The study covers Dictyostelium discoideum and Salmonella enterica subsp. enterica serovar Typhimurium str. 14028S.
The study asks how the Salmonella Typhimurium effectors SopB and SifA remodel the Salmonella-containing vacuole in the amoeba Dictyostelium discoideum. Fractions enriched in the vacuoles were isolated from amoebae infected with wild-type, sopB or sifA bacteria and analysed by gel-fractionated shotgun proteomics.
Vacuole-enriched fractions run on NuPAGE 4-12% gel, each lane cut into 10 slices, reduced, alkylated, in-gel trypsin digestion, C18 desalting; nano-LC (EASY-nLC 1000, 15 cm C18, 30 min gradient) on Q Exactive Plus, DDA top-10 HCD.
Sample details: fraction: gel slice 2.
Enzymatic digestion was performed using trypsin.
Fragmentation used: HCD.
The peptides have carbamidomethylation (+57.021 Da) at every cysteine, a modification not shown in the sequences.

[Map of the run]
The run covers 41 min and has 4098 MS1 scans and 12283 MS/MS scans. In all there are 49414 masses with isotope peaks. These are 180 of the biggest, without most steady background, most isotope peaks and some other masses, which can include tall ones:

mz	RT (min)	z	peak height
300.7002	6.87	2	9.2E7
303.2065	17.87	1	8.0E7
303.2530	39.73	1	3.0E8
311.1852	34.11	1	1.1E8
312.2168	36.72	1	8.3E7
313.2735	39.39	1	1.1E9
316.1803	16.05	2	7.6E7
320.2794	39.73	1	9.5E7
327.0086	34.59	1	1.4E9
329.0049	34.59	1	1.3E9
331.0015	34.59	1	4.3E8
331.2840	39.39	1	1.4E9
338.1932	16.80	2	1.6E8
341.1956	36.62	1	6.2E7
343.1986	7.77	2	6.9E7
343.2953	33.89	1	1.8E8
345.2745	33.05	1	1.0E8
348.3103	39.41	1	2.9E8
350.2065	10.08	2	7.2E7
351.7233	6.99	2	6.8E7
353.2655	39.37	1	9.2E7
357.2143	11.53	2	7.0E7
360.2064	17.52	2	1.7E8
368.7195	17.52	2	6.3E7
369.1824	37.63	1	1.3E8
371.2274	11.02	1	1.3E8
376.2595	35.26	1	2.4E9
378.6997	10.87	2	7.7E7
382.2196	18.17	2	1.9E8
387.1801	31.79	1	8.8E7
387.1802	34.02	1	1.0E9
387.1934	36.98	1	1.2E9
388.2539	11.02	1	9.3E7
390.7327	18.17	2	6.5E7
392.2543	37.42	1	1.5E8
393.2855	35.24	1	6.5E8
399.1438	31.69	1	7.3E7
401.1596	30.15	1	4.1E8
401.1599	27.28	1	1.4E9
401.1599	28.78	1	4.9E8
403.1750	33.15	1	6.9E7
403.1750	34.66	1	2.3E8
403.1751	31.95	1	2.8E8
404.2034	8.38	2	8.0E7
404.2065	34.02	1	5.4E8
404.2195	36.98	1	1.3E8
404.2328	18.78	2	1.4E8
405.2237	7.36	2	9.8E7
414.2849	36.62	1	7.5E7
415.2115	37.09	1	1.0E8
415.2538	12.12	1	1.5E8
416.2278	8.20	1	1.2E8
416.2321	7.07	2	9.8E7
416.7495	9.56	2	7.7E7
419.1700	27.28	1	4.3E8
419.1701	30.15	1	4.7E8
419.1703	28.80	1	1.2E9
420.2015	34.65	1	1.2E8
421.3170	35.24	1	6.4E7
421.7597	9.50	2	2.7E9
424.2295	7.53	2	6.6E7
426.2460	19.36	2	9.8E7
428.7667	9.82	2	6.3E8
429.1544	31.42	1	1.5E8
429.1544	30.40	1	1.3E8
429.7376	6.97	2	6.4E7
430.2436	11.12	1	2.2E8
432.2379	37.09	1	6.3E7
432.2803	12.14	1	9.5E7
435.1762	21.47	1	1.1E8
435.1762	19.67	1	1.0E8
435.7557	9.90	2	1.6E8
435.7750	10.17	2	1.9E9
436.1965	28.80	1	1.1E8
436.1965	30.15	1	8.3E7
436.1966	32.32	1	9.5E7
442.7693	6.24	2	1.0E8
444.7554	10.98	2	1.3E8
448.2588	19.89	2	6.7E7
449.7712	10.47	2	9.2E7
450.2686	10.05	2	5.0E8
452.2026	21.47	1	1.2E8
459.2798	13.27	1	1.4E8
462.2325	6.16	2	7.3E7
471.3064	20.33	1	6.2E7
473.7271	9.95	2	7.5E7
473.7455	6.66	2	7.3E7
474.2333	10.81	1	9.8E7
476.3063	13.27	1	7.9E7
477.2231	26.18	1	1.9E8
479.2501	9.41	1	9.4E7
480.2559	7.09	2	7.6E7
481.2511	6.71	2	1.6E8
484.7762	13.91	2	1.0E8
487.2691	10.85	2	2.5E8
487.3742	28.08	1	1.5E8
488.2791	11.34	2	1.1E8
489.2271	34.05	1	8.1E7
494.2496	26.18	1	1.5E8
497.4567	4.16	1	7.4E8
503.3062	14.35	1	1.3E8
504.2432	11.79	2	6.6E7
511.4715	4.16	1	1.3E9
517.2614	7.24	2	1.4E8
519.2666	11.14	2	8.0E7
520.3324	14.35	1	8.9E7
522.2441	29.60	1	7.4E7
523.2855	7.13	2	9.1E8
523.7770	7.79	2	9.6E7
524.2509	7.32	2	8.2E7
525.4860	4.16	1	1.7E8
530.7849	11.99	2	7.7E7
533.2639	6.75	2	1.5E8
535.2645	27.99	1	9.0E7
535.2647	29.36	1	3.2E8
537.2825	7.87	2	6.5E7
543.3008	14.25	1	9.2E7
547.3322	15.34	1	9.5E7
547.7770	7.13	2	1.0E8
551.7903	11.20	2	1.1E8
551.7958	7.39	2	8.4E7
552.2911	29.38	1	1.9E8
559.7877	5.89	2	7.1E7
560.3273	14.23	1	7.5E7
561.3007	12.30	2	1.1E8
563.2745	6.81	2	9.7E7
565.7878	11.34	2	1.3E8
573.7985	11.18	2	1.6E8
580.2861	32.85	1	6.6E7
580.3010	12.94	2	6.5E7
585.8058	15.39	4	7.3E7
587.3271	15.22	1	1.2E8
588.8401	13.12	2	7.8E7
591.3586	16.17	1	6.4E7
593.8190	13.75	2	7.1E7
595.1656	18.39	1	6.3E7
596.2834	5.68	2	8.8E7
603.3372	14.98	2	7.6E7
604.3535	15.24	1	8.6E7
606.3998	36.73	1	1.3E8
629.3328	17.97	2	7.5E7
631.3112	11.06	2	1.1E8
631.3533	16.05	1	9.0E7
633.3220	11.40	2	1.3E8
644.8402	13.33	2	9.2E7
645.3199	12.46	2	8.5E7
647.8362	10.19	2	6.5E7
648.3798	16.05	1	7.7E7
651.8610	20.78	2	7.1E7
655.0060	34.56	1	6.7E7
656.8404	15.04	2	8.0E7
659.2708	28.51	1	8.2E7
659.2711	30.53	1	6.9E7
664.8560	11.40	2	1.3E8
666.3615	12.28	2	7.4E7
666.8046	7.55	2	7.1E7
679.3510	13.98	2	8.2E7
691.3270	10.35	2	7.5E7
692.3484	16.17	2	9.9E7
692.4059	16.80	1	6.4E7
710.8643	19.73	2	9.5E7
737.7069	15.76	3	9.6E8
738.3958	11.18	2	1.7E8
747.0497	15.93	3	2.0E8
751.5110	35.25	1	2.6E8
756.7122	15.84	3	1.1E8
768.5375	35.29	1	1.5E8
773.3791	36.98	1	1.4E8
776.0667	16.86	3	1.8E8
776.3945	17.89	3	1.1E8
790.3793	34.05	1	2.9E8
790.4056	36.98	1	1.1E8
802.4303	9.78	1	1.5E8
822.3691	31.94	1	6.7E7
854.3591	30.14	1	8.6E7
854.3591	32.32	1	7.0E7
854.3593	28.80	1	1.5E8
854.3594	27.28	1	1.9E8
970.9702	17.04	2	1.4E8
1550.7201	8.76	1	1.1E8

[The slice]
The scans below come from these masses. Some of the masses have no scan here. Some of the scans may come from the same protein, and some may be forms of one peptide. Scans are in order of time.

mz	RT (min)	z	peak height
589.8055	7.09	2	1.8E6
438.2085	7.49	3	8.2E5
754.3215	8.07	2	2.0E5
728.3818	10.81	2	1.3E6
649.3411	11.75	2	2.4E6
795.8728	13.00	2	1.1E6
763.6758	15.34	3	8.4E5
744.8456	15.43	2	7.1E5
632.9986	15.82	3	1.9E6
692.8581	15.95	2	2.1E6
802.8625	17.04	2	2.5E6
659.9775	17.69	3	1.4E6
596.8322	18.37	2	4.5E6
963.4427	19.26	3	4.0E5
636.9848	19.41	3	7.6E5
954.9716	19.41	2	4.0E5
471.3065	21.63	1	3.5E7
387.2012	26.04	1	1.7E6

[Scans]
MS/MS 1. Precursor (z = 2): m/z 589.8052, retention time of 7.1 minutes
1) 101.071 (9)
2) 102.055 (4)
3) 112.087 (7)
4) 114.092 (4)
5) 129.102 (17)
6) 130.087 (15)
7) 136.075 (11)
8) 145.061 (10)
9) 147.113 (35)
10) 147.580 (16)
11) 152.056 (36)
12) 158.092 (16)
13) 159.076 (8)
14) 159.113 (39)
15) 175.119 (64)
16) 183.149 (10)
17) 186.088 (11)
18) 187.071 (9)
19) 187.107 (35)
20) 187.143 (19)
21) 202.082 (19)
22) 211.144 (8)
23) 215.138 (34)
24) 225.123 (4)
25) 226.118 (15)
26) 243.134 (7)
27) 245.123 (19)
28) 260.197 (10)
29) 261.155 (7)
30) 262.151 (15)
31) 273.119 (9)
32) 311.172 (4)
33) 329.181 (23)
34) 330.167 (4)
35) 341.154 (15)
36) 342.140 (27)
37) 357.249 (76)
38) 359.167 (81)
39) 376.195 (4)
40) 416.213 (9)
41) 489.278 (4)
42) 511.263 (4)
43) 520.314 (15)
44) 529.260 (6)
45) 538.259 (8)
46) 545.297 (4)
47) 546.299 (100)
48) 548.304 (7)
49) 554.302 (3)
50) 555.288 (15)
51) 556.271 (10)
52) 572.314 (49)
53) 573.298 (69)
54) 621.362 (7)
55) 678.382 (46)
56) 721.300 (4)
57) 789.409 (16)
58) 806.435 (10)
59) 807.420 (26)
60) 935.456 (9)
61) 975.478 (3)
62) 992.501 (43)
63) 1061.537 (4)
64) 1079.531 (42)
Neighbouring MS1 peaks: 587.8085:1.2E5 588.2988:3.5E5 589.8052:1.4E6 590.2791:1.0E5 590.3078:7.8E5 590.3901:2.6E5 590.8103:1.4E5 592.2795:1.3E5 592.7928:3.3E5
Fragment ions: 147.113 = y1 +K | 260.197 = y2 +I | 357.249 = y3 +P | 520.314 = y4 +Y | 621.362 = y5 +T | 678.382 = y6 +G | 807.420 = y7 +Q[Deamidated] | 992.501 = y9 +GQ | 1079.531 = y10 +S | 187.107 = b2 +VS | 129.102 = y1-H2O | 130.087 = y1-NH3 | 789.409 = y7-H2O | 975.478 = y9-NH3 | 1061.537 = y10-H2O | 226.118 = b3-H2O | 159.113 = a2 | 273.119 = int. SGQ | 101.071 = Imm-Q | 136.075 = Imm-Y
Candidate: VSGQQ[Deamidated]GTYPIK - 65%; else VSGQ[Deamidated]QGTYPIK - 35%
Too few site-determining ions to place the modification firmly.
From: Protein transport protein Sec61 subunit alpha (sec61a, Q54XK2)

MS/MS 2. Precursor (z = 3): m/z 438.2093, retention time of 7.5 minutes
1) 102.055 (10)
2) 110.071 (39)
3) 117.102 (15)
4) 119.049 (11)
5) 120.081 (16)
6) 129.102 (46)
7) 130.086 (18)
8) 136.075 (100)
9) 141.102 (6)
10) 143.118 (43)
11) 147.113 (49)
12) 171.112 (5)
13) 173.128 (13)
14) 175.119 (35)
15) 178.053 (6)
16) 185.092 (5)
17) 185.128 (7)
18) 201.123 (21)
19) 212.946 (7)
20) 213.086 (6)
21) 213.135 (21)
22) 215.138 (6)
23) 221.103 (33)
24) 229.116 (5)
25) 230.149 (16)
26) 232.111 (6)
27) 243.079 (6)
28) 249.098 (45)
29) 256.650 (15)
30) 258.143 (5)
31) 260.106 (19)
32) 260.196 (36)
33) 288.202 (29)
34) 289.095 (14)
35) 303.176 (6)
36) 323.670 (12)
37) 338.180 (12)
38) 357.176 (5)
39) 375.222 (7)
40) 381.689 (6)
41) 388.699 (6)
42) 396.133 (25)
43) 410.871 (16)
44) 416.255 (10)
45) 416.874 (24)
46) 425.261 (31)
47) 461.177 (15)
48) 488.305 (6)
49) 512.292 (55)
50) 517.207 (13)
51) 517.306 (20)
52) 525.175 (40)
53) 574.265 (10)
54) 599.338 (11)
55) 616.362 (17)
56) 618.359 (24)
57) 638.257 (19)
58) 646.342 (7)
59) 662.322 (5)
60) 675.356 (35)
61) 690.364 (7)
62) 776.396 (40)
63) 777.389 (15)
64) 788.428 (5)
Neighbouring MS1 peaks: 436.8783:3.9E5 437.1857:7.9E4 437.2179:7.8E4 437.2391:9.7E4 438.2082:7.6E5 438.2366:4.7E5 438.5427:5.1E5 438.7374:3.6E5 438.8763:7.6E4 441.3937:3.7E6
Fragment ions: 175.119 = y1 +R | 288.202 = y2 +I | 425.261 = y3 +H | 213.135 = y3^2+ | 512.292 = y4 +S | 256.650 = y4^2+ | 675.356 = y5 +Y | 338.180 = y5^2+ | 249.098 = b2 +[Gln->pyro-Glu]-QH | 396.133 = b3 +M[Oxidation] | 525.175 = b4 +E | 638.257 = b5 +L | 461.177 = b4-CH4SO | 221.103 = a2 | 416.874 = parent-CH4SO^3+ | 102.055 = Imm-E | 110.071 = Imm-H | 136.075 = Imm-Y
Candidate: [Gln->pyro-Glu]-QHM[Oxidation]ELYSHIR - 99%
From: Uncharacterized protein DDB_G0279527 (DDB_G0279527, Q54WN8)

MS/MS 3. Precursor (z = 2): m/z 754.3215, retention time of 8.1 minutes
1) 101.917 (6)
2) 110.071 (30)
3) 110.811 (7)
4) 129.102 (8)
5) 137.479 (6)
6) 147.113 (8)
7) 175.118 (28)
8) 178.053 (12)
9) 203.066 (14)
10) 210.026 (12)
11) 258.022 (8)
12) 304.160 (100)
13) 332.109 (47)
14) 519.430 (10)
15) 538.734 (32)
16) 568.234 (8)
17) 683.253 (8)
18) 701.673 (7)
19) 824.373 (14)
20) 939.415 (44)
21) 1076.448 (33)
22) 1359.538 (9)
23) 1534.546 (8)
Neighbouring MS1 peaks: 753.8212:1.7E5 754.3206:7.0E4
Fragment ions: 175.118 = y1 +R | 304.160 = y2 +E | 824.373 = y6 | 1076.448 = y8 +HD | 538.734 = y8^2+ | 203.066 = b2 +SD | 332.109 = b3 +E | 568.234 = b5 +VH | 683.253 = b6 +D | 110.071 = Imm-H
Candidate: SDEVHDEIYDER as its M+1 isotope - 99%
From: Uncharacterized protein DDB_G0279527 (DDB_G0279527, Q54WN8)

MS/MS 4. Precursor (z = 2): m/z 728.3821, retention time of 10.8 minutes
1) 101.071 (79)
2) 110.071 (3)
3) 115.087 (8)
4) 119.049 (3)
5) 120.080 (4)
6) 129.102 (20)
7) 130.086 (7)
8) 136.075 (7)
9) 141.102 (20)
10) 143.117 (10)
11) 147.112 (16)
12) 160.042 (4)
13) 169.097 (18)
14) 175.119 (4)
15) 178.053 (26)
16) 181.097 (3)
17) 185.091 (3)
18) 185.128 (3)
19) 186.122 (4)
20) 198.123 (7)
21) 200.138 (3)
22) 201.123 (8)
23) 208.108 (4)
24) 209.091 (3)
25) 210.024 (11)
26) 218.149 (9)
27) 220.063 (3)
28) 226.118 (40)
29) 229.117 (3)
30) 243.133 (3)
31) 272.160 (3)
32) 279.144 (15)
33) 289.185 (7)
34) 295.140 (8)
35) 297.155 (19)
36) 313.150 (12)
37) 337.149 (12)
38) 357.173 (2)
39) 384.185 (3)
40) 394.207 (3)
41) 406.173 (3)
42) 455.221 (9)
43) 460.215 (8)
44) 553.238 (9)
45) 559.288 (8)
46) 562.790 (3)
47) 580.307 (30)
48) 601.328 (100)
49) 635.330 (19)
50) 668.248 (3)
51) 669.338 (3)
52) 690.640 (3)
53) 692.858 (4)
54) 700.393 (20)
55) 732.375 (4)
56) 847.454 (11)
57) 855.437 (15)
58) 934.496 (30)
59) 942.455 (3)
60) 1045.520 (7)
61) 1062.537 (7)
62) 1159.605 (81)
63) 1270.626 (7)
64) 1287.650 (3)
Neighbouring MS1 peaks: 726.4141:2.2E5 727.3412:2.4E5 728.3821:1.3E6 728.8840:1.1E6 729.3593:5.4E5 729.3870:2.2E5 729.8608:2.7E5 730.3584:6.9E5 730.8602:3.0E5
Fragment ions: 147.112 = y1 +K | 218.149 = y2 +A | 289.185 = y3 +A | 601.328 = y6 +PSQ | 700.393 = y7 +V | 847.454 = y8 +F | 934.496 = y9 +S | 1062.537 = y10 +Q | 1159.605 = y11 +P | 580.307 = y11^2+ | 1287.650 = y12 +Q | 692.858 = y13^2+ +P | 169.097 = b2 +AP | 297.155 = b3 +Q | 394.207 = b4 +P | 855.437 = b8 | 129.102 = y1-H2O | 130.086 = y1-NH3 | 200.138 = y2-H2O | 201.123 = y2-NH3 | 272.160 = y3-NH3 | 1045.520 = y10-NH3 | 1270.626 = y12-NH3 | 635.330 = y12-H2O^2+ | 279.144 = b3-H2O | 141.102 = a2 | 185.091 = int. PS | 198.123 = int. PQ-CO | 226.118 = int. PQ | 295.140 = int. PQS-H2O | 313.150 = int. PQS | 384.185 = int. PSQA | 455.221 = int. PSQAA | 460.215 = int. PQSF | 559.288 = int. PQSFV | 101.071 = Imm-Q | 120.080 = Imm-F
Candidate: APQPQSFVPSQAAK - 99%
From: Uncharacterized protein DDB_G0279527 (DDB_G0279527, Q54WN8)

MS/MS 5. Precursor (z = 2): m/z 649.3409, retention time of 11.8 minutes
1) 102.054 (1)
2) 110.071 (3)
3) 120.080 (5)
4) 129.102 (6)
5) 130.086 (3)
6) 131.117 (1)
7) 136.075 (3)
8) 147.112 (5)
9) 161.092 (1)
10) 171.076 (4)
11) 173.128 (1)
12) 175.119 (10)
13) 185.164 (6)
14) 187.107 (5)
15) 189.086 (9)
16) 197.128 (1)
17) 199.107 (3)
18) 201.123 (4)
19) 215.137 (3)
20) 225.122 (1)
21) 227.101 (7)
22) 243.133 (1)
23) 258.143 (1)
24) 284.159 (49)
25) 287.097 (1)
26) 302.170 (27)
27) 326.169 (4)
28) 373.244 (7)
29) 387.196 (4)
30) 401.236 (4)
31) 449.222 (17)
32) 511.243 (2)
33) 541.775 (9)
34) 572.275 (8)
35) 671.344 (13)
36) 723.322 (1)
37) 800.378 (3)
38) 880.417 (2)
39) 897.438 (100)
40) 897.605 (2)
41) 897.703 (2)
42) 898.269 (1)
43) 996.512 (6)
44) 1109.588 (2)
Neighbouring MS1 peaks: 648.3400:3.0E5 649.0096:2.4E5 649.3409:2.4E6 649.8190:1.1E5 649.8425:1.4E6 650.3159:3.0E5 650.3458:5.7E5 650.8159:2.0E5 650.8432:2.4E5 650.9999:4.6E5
Fragment ions: 175.119 = y1 +R | 387.196 = y3 +PD | 572.275 = y5 +GQ | 671.344 = y6 +V | 800.378 = y7 +E | 897.438 = y8 +P | 449.222 = y8^2+ | 996.512 = y9 +V | 1109.588 = y10 +L | 189.086 = b2 +TS | 302.170 = b3 +L | 401.236 = b4 +V | 880.417 = y8-NH3 | 171.076 = b2-H2O | 284.159 = b3-H2O | 161.092 = a2 | 373.244 = a4 | 173.128 = int. SL-CO | 197.128 = int. VP | 199.107 = int. PE-CO | 201.123 = int. SL | 227.101 = int. PE | 326.169 = int. VPE | 102.054 = Imm-E
Candidate: TSLVPEVGQPDR - 99%
From: Protein transport protein Sec61 subunit alpha (sec61a, Q54XK2)

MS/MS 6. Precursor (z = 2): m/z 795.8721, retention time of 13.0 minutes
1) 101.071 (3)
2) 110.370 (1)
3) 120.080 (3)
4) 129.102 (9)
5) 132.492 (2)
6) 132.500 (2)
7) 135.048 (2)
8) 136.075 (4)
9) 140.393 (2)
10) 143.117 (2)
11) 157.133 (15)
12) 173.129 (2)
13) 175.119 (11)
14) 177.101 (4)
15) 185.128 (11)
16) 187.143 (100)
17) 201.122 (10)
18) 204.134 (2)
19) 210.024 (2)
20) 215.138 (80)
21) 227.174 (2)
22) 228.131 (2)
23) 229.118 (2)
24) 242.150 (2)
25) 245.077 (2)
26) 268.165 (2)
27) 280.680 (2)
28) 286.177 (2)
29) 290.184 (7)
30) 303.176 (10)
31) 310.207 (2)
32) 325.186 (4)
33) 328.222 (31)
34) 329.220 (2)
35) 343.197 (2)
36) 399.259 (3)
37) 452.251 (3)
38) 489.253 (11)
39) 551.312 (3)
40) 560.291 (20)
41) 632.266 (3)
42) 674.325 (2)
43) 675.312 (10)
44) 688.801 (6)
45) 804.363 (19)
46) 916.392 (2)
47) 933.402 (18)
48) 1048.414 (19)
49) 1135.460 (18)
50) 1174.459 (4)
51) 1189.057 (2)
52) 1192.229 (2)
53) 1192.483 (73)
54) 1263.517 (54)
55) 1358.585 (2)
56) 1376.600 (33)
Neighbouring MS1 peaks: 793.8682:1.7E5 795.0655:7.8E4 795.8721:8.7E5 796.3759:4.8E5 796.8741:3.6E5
Fragment ions: 175.119 = y1 +R | 303.176 = y2 +Q | 489.253 = y3 +W | 560.291 = y4 +A | 675.312 = y5 +D | 804.363 = y6 +E | 933.402 = y7 +E | 1135.460 = y9 +SD | 1192.483 = y10 +G | 1263.517 = y11 +A | 632.266 = y11^2+ | 1376.600 = y12 +L | 688.801 = y12^2+ | 215.138 = b2 +TI | 328.222 = b3 +L | 399.259 = b4 +A | 1174.459 = y10-H2O | 1358.585 = y12-H2O | 310.207 = b3-H2O | 187.143 = a2 | 157.133 = int. LA-CO | 185.128 = int. LA | 227.174 = int. IL | 242.150 = int. LAG | 245.077 = int. DE | 101.071 = Imm-Q
Candidate: TILAGSDEEDAWQR - 99%
From: Uncharacterized protein DDB_G0279527 (DDB_G0279527, Q54WN8)

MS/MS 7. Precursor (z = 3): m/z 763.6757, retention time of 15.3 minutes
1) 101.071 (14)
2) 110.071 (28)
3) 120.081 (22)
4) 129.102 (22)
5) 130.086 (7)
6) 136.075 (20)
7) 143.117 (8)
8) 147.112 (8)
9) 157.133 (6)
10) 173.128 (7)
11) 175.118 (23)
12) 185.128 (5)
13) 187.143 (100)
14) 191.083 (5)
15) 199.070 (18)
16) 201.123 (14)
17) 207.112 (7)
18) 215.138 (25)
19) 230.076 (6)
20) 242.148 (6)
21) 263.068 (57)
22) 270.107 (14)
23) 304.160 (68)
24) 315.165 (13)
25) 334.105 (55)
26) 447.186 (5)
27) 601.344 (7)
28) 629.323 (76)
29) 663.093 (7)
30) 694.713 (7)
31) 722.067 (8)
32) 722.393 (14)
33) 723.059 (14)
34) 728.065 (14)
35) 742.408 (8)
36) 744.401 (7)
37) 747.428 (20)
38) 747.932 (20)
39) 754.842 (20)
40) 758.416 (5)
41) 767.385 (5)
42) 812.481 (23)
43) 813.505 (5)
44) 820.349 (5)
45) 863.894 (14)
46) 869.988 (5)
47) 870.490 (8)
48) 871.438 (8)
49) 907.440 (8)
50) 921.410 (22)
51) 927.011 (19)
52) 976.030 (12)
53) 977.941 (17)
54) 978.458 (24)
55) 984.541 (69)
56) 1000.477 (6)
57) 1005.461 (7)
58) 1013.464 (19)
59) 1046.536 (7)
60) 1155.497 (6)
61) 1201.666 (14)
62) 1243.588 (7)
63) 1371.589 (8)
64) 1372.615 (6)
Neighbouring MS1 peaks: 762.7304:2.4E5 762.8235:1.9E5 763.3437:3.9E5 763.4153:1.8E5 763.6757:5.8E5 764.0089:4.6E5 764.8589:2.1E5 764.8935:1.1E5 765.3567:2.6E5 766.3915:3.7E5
Fragment ions: 175.118 = y1 +R | 304.160 = y2 +E | 629.323 = y5 +PLD | 315.165 = y5^2+ | 742.408 = y6 +L | 871.438 = y7 +E | 1000.477 = y8 +E | 754.842 = y12^2+ | 863.894 = y14^2+ +AF | 921.410 = y15^2+ +D | 977.941 = y16^2+ +I | 1013.464 = y17^2+ +A | 263.068 = b2 +M[Oxidation]D | 334.105 = b3 +A | 447.186 = b4 +I | 199.070 = b2-CH4SO | 270.107 = b3-CH4SO | 101.071 = Imm-Q | 110.071 = Imm-H | 120.081 = Imm-F
Candidate: M[Oxidation]DAIDAFHENQEELPLDER as its M+1 isotope - 99%
From: Uncharacterized protein DDB_G0279527 (DDB_G0279527, Q54WN8)

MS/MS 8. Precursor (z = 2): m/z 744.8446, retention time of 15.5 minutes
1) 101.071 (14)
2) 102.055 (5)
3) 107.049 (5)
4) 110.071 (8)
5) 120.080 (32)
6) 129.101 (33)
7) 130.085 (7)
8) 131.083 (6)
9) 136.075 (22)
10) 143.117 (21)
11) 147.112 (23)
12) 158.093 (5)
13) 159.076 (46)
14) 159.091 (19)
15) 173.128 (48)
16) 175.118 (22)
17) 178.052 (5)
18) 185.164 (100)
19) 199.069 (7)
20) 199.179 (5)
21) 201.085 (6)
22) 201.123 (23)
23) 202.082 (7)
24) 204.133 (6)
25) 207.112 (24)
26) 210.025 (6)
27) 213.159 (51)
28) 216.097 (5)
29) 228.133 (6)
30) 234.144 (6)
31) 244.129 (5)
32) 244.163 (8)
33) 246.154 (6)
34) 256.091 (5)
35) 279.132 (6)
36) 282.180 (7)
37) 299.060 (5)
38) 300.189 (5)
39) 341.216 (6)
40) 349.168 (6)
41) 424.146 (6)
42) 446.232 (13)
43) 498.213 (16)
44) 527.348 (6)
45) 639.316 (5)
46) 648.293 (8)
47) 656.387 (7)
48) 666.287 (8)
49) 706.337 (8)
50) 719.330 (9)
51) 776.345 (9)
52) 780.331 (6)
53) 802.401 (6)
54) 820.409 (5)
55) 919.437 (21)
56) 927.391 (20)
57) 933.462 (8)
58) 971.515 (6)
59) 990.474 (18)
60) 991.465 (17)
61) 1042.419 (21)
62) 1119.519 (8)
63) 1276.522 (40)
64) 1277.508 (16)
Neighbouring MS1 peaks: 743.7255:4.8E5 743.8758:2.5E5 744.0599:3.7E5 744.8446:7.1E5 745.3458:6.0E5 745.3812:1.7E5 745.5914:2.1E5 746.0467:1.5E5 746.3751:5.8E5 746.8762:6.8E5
Fragment ions: 147.112 = y1 +K | 234.144 = y2 +S | 349.168 = y3 +D | 666.287 = y6 +TTD | 780.331 = y7 +N | 927.391 = y8 +F | 1042.419 = y9 +D | 1276.522 = y11 +SF | 213.159 = b2 +VI | 300.189 = b3 +S | 129.101 = y1-H2O | 130.085 = y1-NH3 | 282.180 = b3-H2O | 185.164 = a2 | 120.080 = Imm-F
Candidate: VISFDFNTTDDSK - 99%
From: Uncharacterized protein (DDB_G0275049, Q869Y3)

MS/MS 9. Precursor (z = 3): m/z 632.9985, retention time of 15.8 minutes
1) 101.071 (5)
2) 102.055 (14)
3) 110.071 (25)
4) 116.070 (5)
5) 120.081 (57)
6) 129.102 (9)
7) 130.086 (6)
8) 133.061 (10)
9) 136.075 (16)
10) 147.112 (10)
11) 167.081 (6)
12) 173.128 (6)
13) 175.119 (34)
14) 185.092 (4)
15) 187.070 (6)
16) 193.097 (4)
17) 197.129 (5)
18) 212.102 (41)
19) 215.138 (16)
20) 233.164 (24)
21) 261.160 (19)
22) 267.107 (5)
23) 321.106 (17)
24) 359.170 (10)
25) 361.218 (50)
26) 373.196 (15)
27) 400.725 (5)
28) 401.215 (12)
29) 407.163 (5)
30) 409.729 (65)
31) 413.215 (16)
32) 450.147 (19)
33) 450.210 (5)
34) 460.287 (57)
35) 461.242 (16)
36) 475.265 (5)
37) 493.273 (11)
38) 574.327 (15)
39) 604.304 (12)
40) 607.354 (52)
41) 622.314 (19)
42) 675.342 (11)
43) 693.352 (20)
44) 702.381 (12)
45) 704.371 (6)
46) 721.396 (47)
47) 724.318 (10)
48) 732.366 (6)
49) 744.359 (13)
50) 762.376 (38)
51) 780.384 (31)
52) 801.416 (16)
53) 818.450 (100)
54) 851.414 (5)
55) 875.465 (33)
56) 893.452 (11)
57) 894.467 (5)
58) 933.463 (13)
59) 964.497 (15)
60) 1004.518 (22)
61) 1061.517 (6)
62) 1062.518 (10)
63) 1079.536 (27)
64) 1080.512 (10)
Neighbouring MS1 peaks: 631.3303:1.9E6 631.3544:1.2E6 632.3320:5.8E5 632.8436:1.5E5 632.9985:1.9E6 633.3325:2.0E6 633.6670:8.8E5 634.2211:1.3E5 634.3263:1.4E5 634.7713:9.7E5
Fragment ions: 175.119 = y1 +R | 361.218 = y3 +SV | 460.287 = y4 +V | 607.354 = y5 +F | 721.396 = y6 +N | 818.450 = y7 +P | 409.729 = y7^2+ | 933.463 = y8 +D | 1004.518 = y9 +A | 493.273 = b4 | 622.314 = b5 +E | 693.352 = b6 +A | 780.384 = b7 +S | 964.497 = b9 +LA | 1079.536 = b10 +D | 704.371 = y6-NH3 | 801.416 = y7-NH3 | 400.725 = y7-H2O^2+ | 401.215 = y7-NH3^2+ | 475.265 = b4-H2O | 604.304 = b5-H2O | 675.342 = b6-H2O | 762.376 = b7-H2O | 875.465 = b8-H2O | 1061.517 = b10-H2O | 102.055 = a1 | 215.138 = a2 | 187.070 = int. AD | 212.102 = int. PN | 267.107 = int. HE | 359.170 = int. PNF | 110.071 = Imm-H | 120.081 = Imm-F
Candidate: ELLHEASLADPNFVSVR - 99%
From: Uncharacterized protein DDB_G0279527 (DDB_G0279527, Q54WN8)

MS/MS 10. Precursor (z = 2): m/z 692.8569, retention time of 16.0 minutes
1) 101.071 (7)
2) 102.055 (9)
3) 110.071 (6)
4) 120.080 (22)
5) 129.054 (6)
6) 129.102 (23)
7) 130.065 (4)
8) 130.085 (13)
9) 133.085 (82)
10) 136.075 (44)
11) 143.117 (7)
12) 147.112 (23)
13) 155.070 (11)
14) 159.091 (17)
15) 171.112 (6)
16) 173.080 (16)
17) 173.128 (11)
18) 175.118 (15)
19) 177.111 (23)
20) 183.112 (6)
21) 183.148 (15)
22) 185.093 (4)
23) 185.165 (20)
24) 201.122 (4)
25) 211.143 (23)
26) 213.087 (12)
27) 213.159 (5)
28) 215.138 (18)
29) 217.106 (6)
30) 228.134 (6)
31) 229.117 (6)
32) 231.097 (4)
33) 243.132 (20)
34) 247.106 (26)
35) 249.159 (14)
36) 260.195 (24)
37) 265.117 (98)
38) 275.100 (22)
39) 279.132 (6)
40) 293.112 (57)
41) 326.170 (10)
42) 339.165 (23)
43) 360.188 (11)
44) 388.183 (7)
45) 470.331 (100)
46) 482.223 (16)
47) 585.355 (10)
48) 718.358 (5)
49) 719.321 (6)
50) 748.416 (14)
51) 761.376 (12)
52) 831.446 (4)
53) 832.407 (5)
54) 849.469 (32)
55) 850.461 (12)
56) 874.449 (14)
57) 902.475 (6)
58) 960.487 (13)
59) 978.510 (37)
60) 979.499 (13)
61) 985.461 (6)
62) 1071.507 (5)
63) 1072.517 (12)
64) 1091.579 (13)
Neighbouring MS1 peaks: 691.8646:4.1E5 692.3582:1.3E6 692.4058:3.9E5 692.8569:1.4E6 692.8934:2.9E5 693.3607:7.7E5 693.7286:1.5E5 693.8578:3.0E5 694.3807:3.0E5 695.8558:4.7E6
Fragment ions: 147.112 = y1 +K | 260.195 = y2 +I | 470.331 = y4 +PL | 585.355 = y5 +D | 748.416 = y6 +Y | 849.469 = y7 +T | 978.510 = y8 +E | 1091.579 = y9 +I | 293.112 = b2 +EY | 129.102 = y1-H2O | 130.085 = y1-NH3 | 831.446 = y7-H2O | 960.487 = y8-H2O | 275.100 = b2-H2O | 388.183 = b3-H2O | 102.055 = a1 | 265.117 = a2 | 183.148 = int. PL-CO | 185.093 = int. DP-CO | 211.143 = int. PL | 213.087 = int. DP | 215.138 = int. IE-CO | 231.097 = int. ET | 243.132 = int. IE | 326.170 = int. DPL | 136.075 = Imm-Y
Candidate: EYIETYDPLIK as its M+1 isotope - 99%
From: Uncharacterized protein DDB_G0279527 (DDB_G0279527, Q54WN8)

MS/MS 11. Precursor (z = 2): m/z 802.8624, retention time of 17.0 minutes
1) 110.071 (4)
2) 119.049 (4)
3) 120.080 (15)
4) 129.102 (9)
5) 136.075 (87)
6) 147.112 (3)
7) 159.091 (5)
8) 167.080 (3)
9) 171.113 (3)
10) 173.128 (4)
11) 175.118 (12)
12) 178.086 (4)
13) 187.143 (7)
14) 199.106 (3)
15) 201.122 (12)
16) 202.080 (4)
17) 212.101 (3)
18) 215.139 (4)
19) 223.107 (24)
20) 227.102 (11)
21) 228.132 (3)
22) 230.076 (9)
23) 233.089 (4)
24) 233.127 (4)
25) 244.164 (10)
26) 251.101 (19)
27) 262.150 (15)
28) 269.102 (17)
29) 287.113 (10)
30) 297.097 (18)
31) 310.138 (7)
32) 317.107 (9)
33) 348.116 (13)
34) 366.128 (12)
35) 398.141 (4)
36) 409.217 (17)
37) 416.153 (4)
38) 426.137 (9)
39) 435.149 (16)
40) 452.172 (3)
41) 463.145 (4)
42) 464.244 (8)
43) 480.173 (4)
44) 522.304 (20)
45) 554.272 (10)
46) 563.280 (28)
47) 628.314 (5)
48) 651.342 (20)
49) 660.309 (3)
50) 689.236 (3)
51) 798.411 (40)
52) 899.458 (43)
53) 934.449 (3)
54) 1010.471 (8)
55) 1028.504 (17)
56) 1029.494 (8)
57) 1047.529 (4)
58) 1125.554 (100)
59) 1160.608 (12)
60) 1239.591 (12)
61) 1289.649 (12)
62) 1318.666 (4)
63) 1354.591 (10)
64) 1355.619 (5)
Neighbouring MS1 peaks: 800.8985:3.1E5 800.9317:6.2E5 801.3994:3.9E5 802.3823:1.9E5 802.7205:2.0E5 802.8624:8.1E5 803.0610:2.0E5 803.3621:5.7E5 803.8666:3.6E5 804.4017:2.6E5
Fragment ions: 175.118 = y1 +R | 262.150 = y2 +S | 409.217 = y3 +F | 522.304 = y4 +L | 651.342 = y5 +E | 798.411 = y6 +F | 899.458 = y7 +T | 1028.504 = y8 +E | 1125.554 = y9 +P | 563.280 = y9^2+ | 1239.591 = y10 +N | 251.101 = b2 +YS | 366.128 = b3 +D | 480.173 = b4 +N | 554.272 = y9-H2O^2+ | 233.089 = b2-H2O | 348.116 = b3-H2O | 463.145 = b4-NH3 | 689.236 = b6-NH3 | 223.107 = a2 | 452.172 = a4 | 199.106 = int. PE-CO | 202.080 = int. DN-CO | 212.101 = int. NP | 227.102 = int. PE | 230.076 = int. DN | 317.107 = int. SDN | 120.080 = Imm-F | 136.075 = Imm-Y
Candidate: YSDNPETFELFSR - 99%
From: Uncharacterized protein DDB_G0279527 (DDB_G0279527, Q54WN8)

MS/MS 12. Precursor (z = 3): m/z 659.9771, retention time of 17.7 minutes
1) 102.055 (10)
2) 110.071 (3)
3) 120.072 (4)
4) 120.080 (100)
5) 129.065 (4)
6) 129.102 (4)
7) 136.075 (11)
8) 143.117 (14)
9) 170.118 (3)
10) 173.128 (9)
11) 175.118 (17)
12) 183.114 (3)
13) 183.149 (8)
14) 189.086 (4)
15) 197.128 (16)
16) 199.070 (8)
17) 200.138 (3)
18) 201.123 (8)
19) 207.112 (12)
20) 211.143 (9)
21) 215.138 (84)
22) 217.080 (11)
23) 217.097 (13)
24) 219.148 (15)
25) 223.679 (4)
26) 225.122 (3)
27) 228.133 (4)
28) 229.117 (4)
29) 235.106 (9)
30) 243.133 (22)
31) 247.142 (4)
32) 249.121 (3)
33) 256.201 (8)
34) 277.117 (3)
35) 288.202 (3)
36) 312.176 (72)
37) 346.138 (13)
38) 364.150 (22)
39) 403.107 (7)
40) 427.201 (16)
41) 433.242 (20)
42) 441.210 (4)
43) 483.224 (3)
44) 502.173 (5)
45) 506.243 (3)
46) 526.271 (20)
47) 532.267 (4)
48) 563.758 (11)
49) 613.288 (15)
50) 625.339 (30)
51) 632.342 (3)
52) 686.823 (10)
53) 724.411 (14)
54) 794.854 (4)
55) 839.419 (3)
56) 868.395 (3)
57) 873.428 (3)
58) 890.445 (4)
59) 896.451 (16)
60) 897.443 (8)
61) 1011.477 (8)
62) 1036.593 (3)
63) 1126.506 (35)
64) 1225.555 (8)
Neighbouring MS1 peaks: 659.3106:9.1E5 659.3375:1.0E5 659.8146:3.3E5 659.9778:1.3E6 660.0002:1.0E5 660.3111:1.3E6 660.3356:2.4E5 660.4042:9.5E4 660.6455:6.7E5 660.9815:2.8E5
Fragment ions: 175.118 = y1 +R | 312.176 = y2 +H | 427.201 = y3 +D | 526.271 = y4 +V | 625.339 = y5 +V | 724.411 = y6 +V | 896.451 = y8 +GD | 1011.477 = y9 +D | 506.243 = y9^2+ | 1126.506 = y10 +D | 563.758 = y10^2+ | 613.288 = y11^2+ +V | 686.823 = y12^2+ +F | 794.854 = y14^2+ +SE | 868.395 = y15^2+ +F | 243.133 = b2 +EI | 225.122 = b2-H2O | 102.055 = a1 | 215.138 = a2 | 189.086 = int. SE-CO | 199.070 = int. SE-H2O | 207.112 = int. FS-CO | 217.080 = int. SE | 217.097 = int. FS-H2O | 219.148 = int. FV-CO | 235.106 = int. FS | 247.142 = int. FV | 249.121 = int. EF-CO | 277.117 = int. EF | 346.138 = int. FSE-H2O | 364.150 = int. FSE | 403.107 = int. DDGD | 110.071 = Imm-H | 120.080 = Imm-F
Candidate: EIFSEFVDDGDVVVDHR - 99%
From: Uncharacterized protein DDB_G0279527 (DDB_G0279527, Q54WN8)

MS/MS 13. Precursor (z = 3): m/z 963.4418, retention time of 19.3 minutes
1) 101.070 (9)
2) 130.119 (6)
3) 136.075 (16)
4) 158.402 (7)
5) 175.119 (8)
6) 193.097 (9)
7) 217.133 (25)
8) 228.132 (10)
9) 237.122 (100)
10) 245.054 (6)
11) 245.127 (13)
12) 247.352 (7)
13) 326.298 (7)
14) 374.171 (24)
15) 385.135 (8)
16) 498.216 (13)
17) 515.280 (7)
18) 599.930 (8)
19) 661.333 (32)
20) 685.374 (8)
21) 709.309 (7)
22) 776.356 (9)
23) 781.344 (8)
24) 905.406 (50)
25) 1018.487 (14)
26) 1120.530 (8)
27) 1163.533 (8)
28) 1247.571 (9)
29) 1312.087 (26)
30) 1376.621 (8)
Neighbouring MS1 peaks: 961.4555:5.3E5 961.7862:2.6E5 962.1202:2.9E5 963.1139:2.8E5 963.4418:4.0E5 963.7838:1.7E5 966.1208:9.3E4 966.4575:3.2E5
Fragment ions: 175.119 = y1 +R | 661.333 = y5 | 776.356 = y6 +D | 905.406 = y7 +E | 1018.487 = y8 +I | 1247.571 = y10 +QT | 1312.087 = y22^2+ | 237.122 = a2 | 217.133 = int. PF-CO | 245.127 = int. PF | 101.070 = Imm-Q | 136.075 = Imm-Y
Candidate: TYPFEFISSHNTTDQTIEDSWVNR as its M+1 isotope - 90%
From: Uncharacterized protein DDB_G0279527 (DDB_G0279527, Q54WN8)

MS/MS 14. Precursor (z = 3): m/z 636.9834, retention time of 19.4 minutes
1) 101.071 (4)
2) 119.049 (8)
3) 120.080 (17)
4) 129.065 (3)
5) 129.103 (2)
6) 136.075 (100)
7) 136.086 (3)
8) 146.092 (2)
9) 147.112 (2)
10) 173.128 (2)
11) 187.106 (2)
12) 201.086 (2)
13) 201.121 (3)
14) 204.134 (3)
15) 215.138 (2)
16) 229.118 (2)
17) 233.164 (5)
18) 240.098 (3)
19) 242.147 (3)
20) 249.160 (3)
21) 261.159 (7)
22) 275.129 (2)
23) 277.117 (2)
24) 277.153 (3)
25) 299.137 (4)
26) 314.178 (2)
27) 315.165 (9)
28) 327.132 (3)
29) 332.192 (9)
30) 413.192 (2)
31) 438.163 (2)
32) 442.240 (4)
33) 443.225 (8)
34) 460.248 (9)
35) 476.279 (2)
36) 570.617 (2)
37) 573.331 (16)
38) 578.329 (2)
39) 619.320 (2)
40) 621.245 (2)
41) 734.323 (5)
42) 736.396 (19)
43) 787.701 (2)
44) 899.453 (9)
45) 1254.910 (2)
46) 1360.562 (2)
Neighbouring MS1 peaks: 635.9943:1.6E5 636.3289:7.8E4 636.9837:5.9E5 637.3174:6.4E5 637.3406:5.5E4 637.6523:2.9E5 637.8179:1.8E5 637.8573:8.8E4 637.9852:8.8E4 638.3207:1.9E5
Fragment ions: 147.112 = y1 +K | 204.134 = y2 +G | 332.192 = y3 +Q | 460.248 = y4 +Q | 573.331 = y5 +L | 736.396 = y6 +Y | 899.453 = y7 +Y | 261.159 = b2 +IF | 734.323 = b6 | 129.103 = y1-H2O | 187.106 = y2-NH3 | 314.178 = y3-H2O | 315.165 = y3-NH3 | 442.240 = y4-H2O | 443.225 = y4-NH3 | 233.164 = a2 | 201.121 = int. DL-CO | 229.118 = int. DL | 242.147 = int. LQ | 249.160 = int. LY-CO | 277.117 = int. FE | 277.153 = int. LY | 299.137 = int. YY-CO | 327.132 = int. YY | 101.071 = Imm-Q | 120.080 = Imm-F | 136.075 = Imm-Y
Candidate: IFEQTDLYYYLQQGK - 99%
From: Uncharacterized protein DDB_G0279527 (DDB_G0279527, Q54WN8)

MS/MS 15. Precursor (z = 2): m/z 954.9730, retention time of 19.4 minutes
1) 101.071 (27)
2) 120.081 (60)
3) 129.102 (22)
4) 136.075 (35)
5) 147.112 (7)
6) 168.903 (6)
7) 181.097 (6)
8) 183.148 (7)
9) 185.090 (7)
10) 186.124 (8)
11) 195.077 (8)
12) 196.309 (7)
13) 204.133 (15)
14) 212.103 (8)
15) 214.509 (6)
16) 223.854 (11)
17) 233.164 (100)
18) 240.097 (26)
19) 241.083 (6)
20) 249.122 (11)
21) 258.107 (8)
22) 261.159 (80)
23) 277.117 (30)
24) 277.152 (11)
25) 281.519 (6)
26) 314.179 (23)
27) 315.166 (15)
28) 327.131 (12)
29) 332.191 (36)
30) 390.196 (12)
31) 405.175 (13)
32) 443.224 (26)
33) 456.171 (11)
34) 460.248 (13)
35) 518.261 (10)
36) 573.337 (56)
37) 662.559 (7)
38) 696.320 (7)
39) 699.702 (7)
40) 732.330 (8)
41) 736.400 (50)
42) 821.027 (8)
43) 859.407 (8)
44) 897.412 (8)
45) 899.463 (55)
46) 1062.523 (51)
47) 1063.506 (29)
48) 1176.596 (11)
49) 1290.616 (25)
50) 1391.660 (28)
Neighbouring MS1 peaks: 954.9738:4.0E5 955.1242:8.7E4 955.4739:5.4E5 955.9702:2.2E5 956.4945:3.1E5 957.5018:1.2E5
Same neutral mass as scan 14, in a different charge state and at about the same time. Shared peaks include scan 14's b2, y1, y2, y3, y4, y5, y6 and y7.
Fragment ions: 147.112 = y1 +K | 204.133 = y2 +G | 332.191 = y3 +Q | 460.248 = y4 +Q | 573.337 = y5 +L | 736.400 = y6 +Y | 899.463 = y7 +Y | 1062.523 = y8 +Y | 1290.616 = y10 +DL | 1391.660 = y11 +T | 261.159 = b2 +IF | 390.196 = b3 +E | 518.261 = b4 +Q | 129.102 = y1-H2O | 186.124 = y2-H2O | 314.179 = y3-H2O | 315.166 = y3-NH3 | 443.224 = y4-NH3 | 233.164 = a2 | 240.097 = int. EQ-H2O | 249.122 = int. FE-CO | 258.107 = int. EQ | 277.117 = int. FE | 277.152 = int. LY | 327.131 = int. YY | 405.175 = int. FEQ | 101.071 = Imm-Q | 120.081 = Imm-F | 136.075 = Imm-Y
Candidate: IFEQTDLYYYLQQGK - 99%
From: Uncharacterized protein DDB_G0279527 (DDB_G0279527, Q54WN8)

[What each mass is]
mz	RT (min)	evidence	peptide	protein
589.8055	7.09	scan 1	VSGQQ[Deamidated]GTYPIK (site uncertain)	sec61a
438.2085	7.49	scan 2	[Gln->pyro-Glu]-QHM[Oxidation]ELYSHIR	DDB_G0279527
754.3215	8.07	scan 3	SDEVHDEIYDER as its M+1 isotope	DDB_G0279527
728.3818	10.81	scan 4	APQPQSFVPSQAAK	DDB_G0279527
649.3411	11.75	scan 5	TSLVPEVGQPDR	sec61a
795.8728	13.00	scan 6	TILAGSDEEDAWQR	DDB_G0279527
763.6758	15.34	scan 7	M[Oxidation]DAIDAFHENQEELPLDER as its M+1 isotope	DDB_G0279527
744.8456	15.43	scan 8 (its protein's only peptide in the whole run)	VISFDFNTTDDSK	Uncharacterized protein (Q869Y3) (rests on one peptide)
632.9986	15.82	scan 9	ELLHEASLADPNFVSVR	DDB_G0279527
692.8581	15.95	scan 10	EYIETYDPLIK as its M+1 isotope	DDB_G0279527
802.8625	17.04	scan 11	YSDNPETFELFSR	DDB_G0279527
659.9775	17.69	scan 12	EIFSEFVDDGDVVVDHR	DDB_G0279527
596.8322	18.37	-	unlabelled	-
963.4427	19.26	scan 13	TYPFEFISSHNTTDQTIEDSWVNR as its M+1 isotope	DDB_G0279527
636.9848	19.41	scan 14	IFEQTDLYYYLQQGK	DDB_G0279527
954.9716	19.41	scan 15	IFEQTDLYYYLQQGK	DDB_G0279527
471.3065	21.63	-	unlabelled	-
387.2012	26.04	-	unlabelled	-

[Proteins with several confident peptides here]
- Scans 1 and 5: 2 peptides of Protein transport protein Sec61 subunit alpha (sec61a, Q54XK2). These scans cover residues 13-24 and 273-283 of its 475 residues.
- Scans 2, 3, 4, 6, 7, 9, 10, 11, 12, 13, 14 and 15: 11 peptides of Uncharacterized protein DDB_G0279527 (DDB_G0279527, Q54WN8). These scans cover residues 61-77, 110-122, 251-264, 651-669, 853-863, 915-926, 1032-1046, 1078-1101, 1160-1176, 1182-1195 and 1217-1226 of its 1233 residues.